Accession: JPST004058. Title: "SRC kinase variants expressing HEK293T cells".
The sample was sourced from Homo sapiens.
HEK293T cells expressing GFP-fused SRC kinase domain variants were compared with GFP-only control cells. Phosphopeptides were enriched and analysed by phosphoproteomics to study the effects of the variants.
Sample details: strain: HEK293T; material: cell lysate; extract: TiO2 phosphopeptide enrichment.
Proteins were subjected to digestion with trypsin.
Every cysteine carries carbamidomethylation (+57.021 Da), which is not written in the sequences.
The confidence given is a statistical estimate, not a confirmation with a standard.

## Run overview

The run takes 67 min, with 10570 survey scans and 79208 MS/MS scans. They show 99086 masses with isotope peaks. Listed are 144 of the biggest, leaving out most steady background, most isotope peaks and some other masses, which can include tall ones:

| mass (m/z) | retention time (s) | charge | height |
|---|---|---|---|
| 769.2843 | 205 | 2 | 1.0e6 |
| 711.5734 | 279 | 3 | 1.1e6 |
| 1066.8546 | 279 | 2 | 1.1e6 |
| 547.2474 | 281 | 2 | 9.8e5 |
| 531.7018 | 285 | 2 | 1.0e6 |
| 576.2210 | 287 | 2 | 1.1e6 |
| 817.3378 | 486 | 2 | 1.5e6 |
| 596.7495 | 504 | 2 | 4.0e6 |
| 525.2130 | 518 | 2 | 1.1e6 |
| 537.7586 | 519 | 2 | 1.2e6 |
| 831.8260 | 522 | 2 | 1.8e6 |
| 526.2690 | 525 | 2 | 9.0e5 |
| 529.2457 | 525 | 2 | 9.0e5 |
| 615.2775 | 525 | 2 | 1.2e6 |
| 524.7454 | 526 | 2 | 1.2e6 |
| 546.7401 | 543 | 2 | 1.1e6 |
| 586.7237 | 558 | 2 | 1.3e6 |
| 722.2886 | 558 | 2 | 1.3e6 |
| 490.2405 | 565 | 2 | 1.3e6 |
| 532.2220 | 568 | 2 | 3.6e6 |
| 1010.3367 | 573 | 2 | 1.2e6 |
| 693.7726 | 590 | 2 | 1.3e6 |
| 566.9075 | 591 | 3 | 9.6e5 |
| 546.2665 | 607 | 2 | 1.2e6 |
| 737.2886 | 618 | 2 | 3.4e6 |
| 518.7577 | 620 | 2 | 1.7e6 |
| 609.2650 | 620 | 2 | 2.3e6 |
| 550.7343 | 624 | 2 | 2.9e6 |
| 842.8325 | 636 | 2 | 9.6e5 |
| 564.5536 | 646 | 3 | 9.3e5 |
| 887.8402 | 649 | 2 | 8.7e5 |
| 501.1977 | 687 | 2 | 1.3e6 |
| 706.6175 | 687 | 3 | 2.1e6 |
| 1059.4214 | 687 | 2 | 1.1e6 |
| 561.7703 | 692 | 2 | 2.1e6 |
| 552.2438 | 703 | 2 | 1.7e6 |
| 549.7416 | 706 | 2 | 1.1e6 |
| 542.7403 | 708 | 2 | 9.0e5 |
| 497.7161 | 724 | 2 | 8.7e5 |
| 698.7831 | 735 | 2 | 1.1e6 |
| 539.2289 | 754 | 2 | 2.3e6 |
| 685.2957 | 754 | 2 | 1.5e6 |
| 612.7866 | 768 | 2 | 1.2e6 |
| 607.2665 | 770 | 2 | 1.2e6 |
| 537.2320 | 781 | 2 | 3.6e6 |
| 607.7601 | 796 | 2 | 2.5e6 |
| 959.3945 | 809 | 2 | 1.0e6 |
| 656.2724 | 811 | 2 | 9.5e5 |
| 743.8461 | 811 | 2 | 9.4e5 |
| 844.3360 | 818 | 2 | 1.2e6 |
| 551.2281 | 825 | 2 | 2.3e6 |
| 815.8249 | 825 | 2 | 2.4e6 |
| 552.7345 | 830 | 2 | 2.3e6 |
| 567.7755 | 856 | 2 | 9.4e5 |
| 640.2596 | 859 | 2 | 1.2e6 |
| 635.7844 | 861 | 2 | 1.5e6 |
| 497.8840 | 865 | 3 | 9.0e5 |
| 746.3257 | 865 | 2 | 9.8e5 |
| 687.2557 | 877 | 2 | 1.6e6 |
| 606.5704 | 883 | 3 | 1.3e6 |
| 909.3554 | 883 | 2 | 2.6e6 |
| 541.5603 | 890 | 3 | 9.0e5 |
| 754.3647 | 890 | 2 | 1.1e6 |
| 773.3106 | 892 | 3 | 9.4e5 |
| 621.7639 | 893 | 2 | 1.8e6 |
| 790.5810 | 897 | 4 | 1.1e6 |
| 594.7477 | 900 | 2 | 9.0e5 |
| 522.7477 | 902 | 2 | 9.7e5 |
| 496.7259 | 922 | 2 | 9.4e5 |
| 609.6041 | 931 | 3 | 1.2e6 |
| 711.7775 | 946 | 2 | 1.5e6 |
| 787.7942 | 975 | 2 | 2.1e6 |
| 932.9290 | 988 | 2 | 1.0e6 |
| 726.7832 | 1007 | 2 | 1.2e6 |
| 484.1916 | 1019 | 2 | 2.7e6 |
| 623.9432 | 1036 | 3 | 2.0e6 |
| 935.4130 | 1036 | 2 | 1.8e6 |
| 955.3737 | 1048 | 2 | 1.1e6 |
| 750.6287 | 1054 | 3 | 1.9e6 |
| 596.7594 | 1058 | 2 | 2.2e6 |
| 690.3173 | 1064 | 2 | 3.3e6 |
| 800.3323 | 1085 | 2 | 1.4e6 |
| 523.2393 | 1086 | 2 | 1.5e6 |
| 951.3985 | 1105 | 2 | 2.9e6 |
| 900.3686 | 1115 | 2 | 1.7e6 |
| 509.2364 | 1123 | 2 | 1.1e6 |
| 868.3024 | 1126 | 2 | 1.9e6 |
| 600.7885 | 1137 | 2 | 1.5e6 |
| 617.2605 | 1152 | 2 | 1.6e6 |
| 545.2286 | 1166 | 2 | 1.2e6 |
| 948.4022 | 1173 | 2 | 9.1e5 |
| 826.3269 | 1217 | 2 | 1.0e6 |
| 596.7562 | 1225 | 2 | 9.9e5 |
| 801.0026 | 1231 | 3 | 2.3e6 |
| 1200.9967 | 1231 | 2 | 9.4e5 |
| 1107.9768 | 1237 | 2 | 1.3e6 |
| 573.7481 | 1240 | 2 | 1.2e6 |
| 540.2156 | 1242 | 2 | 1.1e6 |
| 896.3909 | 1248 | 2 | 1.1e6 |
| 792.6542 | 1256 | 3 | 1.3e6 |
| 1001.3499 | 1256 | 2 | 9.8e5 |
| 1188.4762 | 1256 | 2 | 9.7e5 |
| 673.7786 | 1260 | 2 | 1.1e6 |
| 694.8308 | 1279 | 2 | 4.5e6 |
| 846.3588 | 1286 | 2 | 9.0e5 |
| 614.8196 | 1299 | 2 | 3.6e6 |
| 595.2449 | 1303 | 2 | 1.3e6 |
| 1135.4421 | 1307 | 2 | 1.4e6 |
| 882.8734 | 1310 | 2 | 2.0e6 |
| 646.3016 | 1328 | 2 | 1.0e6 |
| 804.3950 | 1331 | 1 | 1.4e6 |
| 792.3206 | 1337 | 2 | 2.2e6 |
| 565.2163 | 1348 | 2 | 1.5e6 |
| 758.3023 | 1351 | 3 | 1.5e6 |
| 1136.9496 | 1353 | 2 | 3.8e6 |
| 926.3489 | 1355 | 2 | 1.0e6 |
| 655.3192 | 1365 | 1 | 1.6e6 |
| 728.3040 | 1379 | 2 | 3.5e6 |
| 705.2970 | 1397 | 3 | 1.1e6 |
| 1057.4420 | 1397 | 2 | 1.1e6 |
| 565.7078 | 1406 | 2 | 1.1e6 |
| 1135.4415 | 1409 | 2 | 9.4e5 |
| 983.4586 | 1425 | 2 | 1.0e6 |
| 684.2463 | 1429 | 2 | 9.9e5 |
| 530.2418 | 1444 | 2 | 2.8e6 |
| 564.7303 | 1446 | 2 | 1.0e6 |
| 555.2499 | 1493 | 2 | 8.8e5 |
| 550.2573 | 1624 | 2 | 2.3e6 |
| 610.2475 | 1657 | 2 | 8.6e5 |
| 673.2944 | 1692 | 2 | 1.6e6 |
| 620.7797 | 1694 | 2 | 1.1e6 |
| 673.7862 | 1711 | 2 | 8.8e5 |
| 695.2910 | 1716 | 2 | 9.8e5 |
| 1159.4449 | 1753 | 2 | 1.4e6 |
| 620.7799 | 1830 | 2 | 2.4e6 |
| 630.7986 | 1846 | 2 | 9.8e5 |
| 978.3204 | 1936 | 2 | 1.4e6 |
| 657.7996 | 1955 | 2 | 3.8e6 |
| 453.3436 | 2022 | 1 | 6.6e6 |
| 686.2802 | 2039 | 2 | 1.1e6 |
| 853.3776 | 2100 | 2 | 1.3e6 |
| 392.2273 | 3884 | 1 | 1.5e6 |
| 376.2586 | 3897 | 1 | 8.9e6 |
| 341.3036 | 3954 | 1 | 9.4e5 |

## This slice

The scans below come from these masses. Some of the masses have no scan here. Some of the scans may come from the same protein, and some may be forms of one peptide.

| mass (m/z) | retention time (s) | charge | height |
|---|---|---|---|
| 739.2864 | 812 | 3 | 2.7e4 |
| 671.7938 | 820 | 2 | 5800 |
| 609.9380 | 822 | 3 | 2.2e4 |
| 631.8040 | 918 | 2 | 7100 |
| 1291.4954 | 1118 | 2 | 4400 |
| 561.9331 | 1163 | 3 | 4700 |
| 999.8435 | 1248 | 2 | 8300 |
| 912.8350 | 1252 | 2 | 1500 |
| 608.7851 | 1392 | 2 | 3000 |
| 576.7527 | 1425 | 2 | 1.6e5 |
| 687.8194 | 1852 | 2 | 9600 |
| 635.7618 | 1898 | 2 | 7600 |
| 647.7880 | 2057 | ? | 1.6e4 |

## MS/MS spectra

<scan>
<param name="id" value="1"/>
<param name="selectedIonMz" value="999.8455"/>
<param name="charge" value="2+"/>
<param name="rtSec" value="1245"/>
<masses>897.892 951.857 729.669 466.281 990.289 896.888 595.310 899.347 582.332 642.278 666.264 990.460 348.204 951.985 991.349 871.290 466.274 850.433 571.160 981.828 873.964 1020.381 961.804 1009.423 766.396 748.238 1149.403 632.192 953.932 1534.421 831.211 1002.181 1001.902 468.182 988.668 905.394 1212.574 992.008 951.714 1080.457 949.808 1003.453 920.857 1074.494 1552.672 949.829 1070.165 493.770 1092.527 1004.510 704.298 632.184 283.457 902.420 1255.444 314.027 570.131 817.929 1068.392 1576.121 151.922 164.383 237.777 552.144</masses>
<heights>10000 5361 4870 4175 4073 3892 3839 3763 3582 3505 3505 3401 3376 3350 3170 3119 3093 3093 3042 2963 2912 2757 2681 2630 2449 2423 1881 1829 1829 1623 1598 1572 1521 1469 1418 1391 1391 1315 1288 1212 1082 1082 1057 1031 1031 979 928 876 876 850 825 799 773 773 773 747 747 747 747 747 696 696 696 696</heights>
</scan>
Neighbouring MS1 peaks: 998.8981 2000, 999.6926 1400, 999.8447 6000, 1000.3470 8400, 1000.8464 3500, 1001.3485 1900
Peak labels:
1255.444,y11+
991.349,prec-NH3++
Plausible peptides:
1. M(ox)GYTDCKNATGES(ph)SSS(ph)K (10%)
2. M(ox)GYTDCKNATGESSS(ph)S(ph)K (10%)
3. M(ox)GYTDCKNATGESS(ph)SS(ph)K (10%)

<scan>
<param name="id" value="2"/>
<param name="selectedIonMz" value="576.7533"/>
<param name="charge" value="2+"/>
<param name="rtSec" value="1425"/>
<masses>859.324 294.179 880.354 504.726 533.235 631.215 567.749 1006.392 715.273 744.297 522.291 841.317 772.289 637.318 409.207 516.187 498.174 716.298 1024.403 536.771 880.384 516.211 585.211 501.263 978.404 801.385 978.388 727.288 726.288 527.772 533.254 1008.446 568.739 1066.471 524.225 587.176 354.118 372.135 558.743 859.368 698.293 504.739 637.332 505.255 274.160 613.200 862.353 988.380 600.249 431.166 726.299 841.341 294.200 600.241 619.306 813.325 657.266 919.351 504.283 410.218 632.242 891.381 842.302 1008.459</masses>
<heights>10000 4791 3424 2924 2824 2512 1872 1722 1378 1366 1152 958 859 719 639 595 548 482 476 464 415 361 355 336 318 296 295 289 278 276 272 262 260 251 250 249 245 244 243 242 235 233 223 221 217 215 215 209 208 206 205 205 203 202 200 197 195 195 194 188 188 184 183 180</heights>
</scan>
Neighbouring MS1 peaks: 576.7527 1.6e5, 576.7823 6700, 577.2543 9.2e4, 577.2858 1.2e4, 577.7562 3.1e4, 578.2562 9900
Peak labels:
294.179,y2+ +FK
409.207,y3+ +D
522.291,y4+ +L
637.318,y5+ +D
880.354,y6+ +Y(ph)
1008.446,y7+ +K
504.726,y7++
533.235,y8++ +G
516.187,b4+
631.215,b5+ +D
744.297,b6+ +L
859.324,b7+ +D
1006.392,b8+ +F
504.283,y4-H2O+
619.306,y5-H2O+
862.353,y6-H2O+
524.225,y8-H2O++
498.174,b4-H2O+
613.200,b5-H2O+
726.288,b6-H2O+
841.317,b7-H2O+
842.302,b7-NH3+
988.380,b8-H2O+
716.298,a6+
527.772,prec-H3PO4++
567.749,prec-H2O++
372.135,internal KY(ph)
587.176,internal Y(ph)DLD
600.241,internal KY(ph)DL
Plausible peptides:
1. SGKY(ph)DLDFK (99%)

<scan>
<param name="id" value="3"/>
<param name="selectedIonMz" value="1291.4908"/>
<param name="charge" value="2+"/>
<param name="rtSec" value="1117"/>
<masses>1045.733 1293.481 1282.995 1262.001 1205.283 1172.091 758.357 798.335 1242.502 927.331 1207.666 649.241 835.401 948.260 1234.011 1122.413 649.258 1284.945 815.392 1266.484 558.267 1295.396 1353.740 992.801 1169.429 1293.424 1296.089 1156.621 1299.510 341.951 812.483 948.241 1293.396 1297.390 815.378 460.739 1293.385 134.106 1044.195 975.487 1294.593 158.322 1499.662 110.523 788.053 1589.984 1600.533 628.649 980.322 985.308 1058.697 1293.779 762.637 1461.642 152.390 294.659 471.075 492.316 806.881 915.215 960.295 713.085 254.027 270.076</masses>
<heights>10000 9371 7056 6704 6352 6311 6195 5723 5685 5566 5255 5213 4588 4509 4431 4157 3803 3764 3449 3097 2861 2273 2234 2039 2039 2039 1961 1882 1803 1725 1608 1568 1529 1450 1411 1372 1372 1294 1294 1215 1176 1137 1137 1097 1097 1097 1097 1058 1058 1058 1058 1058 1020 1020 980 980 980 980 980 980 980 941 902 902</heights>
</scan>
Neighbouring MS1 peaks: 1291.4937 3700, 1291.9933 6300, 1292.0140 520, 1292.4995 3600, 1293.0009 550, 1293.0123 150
Peak labels:
835.401,y8+
649.258,b6+
1122.413,b10+
1266.484,b12+ +GS
1299.510,y12-NH3+
1600.533,b15-H2O+
1242.502,prec-H3PO4++
1282.995,prec-NH3++
Plausible peptides:
1. GTM(ox)DDISQEEGSS(ph)QGEDSVSGSQR (20%)
2. GTM(ox)DDISQEEGSSQGEDS(ph)VSGSQR (15%)
3. GTM(ox)DDISQEEGSSQGEDSVS(ph)GSQR (10%)
4. GTM(ox)DDISQEEGS(ph)SQGEDSVSGSQR (5%)

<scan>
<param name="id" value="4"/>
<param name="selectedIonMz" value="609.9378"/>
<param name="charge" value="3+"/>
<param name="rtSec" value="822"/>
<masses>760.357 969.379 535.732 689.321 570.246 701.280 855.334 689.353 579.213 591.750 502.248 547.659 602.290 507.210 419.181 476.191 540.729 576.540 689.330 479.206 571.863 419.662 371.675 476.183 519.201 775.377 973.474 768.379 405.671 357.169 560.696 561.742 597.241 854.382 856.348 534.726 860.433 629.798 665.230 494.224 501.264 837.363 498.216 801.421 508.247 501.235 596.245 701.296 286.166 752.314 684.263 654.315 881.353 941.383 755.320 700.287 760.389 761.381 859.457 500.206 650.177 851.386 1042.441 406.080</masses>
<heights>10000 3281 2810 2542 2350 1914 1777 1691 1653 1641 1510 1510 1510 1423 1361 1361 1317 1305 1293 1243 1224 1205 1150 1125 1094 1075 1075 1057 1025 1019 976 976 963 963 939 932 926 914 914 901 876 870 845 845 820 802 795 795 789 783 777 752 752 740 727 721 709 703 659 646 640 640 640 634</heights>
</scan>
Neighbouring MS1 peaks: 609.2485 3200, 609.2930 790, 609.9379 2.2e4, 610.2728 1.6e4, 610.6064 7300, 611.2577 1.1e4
Peak labels:
501.235,y4+
602.290,y5+ +T
689.321,y6+ +S
760.357,y7+ +A
973.474,y9+ +NV
855.334,b8+
969.379,b9+ +N
534.726,b10++ +V
570.246,b11++ +A
371.675,y7-H2O++
419.662,b8-NH3++
476.191,b9-H2O++
941.383,a9+
Plausible peptides:
1. RQSSGS(ph)ATNVASTPDNR (30%)
2. RQSS(ph)GSATNVASTPDNR (30%)
3. RQS(ph)SGSATNVASTPDNR (30%)

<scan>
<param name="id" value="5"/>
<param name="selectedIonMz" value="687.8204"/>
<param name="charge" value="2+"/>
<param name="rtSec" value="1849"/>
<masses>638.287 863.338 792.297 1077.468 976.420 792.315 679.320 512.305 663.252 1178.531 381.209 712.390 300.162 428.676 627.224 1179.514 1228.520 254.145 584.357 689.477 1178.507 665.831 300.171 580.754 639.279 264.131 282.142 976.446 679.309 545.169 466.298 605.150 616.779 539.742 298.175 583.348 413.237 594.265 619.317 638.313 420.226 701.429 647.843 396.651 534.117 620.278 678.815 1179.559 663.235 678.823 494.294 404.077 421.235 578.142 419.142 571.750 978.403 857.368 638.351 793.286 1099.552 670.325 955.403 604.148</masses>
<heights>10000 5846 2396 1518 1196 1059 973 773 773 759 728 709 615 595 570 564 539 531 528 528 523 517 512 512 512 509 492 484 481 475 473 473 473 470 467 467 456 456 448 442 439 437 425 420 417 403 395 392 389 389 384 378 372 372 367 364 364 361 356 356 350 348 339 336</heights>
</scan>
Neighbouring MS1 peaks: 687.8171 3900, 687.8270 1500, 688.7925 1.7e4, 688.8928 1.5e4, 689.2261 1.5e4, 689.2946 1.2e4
Peak labels:
420.226,y3+ +CIK
663.252,y4+ +Y(ph)
792.297,y5+ +E
396.651,y5++
863.338,y6+ +A
976.420,y7+ +L
1077.468,y8+ +T
1178.507,y9+ +T
638.287,y10++ +P
298.175,b3+ +VPT
512.305,b5+ +TL
583.348,b6+ +A
712.390,b7+ +E
955.403,b8+ +Y(ph)
1228.520,b10+ +CI
580.754,y9-H2O++
381.209,b4-H2O+
494.294,b5-H2O+
678.815,prec-H2O++
679.309,prec-NH3++
413.237,internal PTTL
604.148,internal AEY(ph)C
1179.514,y9+ iso1
Plausible peptides:
1. VPTTLAEY(ph)CIK (99%)

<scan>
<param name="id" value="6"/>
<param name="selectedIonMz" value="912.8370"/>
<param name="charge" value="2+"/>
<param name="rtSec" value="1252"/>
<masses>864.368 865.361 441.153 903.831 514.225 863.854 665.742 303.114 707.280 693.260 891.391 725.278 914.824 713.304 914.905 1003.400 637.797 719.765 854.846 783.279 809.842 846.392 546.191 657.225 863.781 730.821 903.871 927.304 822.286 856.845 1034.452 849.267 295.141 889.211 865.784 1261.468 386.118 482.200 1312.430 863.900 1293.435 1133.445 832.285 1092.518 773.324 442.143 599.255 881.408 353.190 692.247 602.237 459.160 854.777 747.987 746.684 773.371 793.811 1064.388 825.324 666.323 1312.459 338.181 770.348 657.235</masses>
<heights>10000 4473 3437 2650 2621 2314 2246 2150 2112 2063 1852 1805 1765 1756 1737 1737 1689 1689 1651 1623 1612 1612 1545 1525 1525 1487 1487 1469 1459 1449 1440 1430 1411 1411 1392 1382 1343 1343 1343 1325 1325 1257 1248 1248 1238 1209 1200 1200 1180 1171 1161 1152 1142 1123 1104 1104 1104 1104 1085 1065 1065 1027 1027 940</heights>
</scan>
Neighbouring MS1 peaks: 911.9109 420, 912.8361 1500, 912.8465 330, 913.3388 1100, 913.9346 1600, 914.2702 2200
Peak labels:
514.225,y4+
773.324,y6+ +CV
1003.400,y8+ +DD
1261.468,y10+ +EE
303.114,b3+ +AAC
693.260,b7+
822.286,b8+ +E
1034.452,y9-H3PO4+
665.742,y11-H2O++
459.160,b5-H2O+
546.191,b6-H2O+
1293.435,b12-H2O+
863.854,prec-H3PO4++
903.831,prec-H2O++
Plausible peptides:
1. AACSSSEEDDCVSLS(ph)K (50%)
2. AACSSSEEDDCVS(ph)LSK (35%)

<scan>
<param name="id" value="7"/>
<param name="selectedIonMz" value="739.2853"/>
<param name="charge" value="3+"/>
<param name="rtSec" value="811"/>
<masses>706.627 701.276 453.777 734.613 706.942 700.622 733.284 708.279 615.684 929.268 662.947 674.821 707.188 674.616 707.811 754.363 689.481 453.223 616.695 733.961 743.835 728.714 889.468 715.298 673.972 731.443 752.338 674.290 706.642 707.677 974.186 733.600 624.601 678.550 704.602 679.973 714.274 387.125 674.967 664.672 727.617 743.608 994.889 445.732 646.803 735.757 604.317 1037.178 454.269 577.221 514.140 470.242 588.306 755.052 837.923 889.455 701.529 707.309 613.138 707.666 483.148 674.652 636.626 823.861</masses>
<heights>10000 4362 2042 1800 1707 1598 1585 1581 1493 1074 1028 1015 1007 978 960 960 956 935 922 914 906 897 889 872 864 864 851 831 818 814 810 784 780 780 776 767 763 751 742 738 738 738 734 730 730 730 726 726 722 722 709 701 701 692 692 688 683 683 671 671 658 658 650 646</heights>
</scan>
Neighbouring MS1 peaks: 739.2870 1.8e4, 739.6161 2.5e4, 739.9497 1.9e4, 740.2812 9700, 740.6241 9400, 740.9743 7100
Peak labels:
453.777,y8++
604.317,y11++ +GED
752.338,y13++ +S(ph)E
743.835,y13-NH3++
706.627,prec-H3PO4+++
733.284,prec-H2O+++
733.600,prec-NH3+++
Plausible peptides:
1. DNS(ph)NSDS(ph)EGEDRRPAGPPR (30%)
2. DNSNS(ph)DS(ph)EGEDRRPAGPPR (25%)

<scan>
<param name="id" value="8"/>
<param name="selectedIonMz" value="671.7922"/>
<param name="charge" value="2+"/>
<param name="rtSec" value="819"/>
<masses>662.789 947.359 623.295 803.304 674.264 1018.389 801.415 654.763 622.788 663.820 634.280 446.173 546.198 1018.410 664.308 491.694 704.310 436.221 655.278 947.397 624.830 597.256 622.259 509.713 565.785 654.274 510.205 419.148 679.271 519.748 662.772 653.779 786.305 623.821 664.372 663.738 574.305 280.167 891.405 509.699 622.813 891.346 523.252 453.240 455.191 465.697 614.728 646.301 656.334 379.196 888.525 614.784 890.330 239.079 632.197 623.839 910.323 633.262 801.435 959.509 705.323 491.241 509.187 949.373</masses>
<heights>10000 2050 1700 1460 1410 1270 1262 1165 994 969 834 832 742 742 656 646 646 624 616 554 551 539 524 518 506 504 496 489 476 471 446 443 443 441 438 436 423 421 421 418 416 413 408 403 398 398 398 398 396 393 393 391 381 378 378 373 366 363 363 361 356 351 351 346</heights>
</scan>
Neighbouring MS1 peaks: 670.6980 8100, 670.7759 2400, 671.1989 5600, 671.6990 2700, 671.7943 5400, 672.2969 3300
Peak labels:
546.198,y3+ +QY(ph)R
674.264,y5+ +GA
803.304,y6+ +E
890.330,y7+ +S
947.359,y8+ +G
1018.389,y9+ +A
509.699,y9++
453.240,b5+
379.196,b4-NH3+
436.221,b5-NH3+
523.252,b6-NH3+
622.813,prec-H3PO4++
662.789,prec-H2O++
510.205,y9++ iso1
Plausible peptides:
1. QPVAGSEGAQY(ph)R (99%)

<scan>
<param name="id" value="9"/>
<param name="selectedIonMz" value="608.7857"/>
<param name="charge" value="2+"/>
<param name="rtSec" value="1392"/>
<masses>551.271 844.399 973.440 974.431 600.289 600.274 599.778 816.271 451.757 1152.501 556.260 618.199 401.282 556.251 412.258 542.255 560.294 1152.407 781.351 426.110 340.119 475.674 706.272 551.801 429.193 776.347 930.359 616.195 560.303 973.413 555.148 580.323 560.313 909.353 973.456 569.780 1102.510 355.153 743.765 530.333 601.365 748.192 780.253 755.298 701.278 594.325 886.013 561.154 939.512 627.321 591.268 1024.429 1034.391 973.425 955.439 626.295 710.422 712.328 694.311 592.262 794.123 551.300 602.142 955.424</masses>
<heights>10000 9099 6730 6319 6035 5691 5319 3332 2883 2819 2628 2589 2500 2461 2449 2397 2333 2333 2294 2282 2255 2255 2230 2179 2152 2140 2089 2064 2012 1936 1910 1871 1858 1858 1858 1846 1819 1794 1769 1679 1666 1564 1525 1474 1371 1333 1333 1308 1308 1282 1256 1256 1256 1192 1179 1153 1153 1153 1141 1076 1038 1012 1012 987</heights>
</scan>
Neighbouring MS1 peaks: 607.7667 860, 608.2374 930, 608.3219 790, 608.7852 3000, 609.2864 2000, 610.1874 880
Peak labels:
401.282,y3+ +IIR
530.333,y4+ +E
601.365,y5+ +A
844.399,y6+ +Y(ph)
973.440,y7+ +E
551.271,y8++ +K
616.195,b4+
816.271,b6+ +AE
955.424,y7-H2O+
542.255,y8-H2O++
1024.429,b8-H2O+
599.778,prec-H2O++
600.274,prec-NH3++
Plausible peptides:
1. DKEY(ph)AEIIR (99%)

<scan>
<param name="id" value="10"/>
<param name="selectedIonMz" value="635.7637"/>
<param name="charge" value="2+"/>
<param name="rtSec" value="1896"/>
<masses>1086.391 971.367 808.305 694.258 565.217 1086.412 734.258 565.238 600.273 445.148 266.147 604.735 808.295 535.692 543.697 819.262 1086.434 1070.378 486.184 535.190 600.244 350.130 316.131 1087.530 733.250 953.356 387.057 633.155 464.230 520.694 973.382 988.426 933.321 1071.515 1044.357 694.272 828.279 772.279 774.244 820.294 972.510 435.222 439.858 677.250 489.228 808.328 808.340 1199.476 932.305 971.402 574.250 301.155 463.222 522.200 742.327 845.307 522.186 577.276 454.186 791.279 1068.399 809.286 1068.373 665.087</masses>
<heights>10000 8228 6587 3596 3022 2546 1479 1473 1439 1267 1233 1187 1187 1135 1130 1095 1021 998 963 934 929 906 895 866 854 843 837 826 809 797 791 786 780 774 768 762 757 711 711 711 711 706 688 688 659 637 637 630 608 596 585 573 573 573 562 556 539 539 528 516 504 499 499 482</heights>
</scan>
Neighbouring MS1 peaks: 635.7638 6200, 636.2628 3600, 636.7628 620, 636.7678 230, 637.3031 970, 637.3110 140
Peak labels:
565.217,y3+ +Y(ph)FR
694.258,y4+ +E
808.305,y5+ +N
971.367,y6+ +Y
486.184,y6++
1086.391,y7+ +D
543.697,y7++
1199.476,y8+ +L
600.244,y8++
463.222,b4+
791.279,y5-NH3+
953.356,y6-H2O+
1068.373,y7-H2O+
535.190,y7-NH3++
932.305,b7-NH3+
435.222,a4+
522.186,internal DYNE
535.692,y7-NH3++ iso1
Plausible peptides:
1. ALDYNEY(ph)FR (99%)

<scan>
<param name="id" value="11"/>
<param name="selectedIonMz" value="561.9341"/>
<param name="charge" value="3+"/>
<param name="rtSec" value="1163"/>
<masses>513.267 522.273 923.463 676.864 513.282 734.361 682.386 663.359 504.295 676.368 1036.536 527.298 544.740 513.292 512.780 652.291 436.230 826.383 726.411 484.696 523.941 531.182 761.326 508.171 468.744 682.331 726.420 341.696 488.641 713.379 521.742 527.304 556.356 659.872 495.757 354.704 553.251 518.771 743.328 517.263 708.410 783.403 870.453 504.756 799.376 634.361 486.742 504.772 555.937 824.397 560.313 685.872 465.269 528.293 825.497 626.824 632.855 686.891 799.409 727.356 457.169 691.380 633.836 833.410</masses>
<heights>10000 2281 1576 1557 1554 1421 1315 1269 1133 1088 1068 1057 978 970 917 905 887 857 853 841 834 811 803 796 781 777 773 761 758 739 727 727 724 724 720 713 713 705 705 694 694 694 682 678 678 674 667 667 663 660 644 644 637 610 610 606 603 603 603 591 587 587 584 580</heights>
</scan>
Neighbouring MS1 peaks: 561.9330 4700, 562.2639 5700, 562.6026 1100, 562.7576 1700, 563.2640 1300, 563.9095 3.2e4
Peak labels:
556.356,y5+
824.397,y7+ +TS(ph)
923.463,y8+ +V
1036.536,y9+ +L
518.771,y9++
626.824,y11++ +ES
734.361,y13++ +SQ
761.326,b7+
726.411,y7-H3PO4+
825.497,y8-H3PO4+
682.331,y12-NH3++
743.328,b7-H2O+
555.937,prec-H2O+++
Plausible peptides:
1. SESQESLVTS(ph)PSKPK (75%)
2. SESQESLVT(ph)SPSKPK (5%)
3. SESQESLVTSPS(ph)KPK (5%)

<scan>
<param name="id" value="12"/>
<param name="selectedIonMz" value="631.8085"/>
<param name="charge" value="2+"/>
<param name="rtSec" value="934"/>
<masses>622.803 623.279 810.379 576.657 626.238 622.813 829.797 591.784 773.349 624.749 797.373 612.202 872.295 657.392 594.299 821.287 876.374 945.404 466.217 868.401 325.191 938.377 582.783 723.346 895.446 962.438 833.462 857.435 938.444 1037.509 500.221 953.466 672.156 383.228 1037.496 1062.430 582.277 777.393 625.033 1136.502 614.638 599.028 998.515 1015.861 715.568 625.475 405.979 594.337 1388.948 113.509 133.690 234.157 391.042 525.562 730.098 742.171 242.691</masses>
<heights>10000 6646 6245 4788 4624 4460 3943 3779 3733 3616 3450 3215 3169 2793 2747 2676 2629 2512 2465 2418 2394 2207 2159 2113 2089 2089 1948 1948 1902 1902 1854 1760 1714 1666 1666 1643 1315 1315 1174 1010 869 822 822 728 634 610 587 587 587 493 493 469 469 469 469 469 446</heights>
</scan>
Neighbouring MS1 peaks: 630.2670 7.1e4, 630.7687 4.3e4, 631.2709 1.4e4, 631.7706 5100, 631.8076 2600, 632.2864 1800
Relative to scan 8, this peptide measures about 79.97 Da lighter. Moved by the same mass: scan 8's y5+ to 594.299, y6+ to 723.346, y7+ to 810.379.
Peak labels:
594.299,y5+
723.346,y6+ +E
810.379,y7+ +S
938.444,y9+ +AG
1037.496,y10+ +V
325.191,b3+ +QPV
797.373,b9+
622.803,prec-H2O++
Plausible peptides:
1. QPVAGSEGAQYR (99%)

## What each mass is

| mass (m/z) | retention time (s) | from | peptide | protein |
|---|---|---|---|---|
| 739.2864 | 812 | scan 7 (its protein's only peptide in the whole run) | DNS(ph)NSDS(ph)EGEDRRPAGPPR (only a guess) | NFATC2IP, if the peptide is right (rests on one peptide) |
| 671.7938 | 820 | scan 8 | QPVAGSEGAQY(ph)R | TES |
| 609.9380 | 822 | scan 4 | RQSSGS(ph)ATNVASTPDNR (site uncertain) | CLASP1 |
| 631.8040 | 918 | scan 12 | QPVAGSEGAQYR | TES |
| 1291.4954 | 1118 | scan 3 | GTM(ox)DDISQEEGSS(ph)QGEDSVSGSQR (only a guess) | SMC1A, if the peptide is right |
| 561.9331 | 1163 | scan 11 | SESQESLVTS(ph)PSKPK (site uncertain) | ASXL2 |
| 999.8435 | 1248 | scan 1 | M(ox)GYTDCKNATGES(ph)SSS(ph)K (only a guess) | ASXL2, if the peptide is right |
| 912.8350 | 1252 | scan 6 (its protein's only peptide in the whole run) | AACSSSEEDDCVSLS(ph)K (site uncertain) | MTFR1L (rests on one peptide) |
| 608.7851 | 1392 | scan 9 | DKEY(ph)AEIIR | UBE2R2 |
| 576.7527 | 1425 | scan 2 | SGKY(ph)DLDFK | ENO1 |
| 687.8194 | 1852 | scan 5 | VPTTLAEY(ph)CIK | UBE2R2 |
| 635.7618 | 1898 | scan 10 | ALDYNEY(ph)FR | HPRT1 (or a close relative) |
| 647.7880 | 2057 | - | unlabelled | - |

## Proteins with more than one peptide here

- Scans 5 and 9: 2 peptides of Ubiquitin-conjugating enzyme E2 R2 (UBE2R2, Q712K3). These scans cover residues 158-166 and 183-193 of its 238 residues.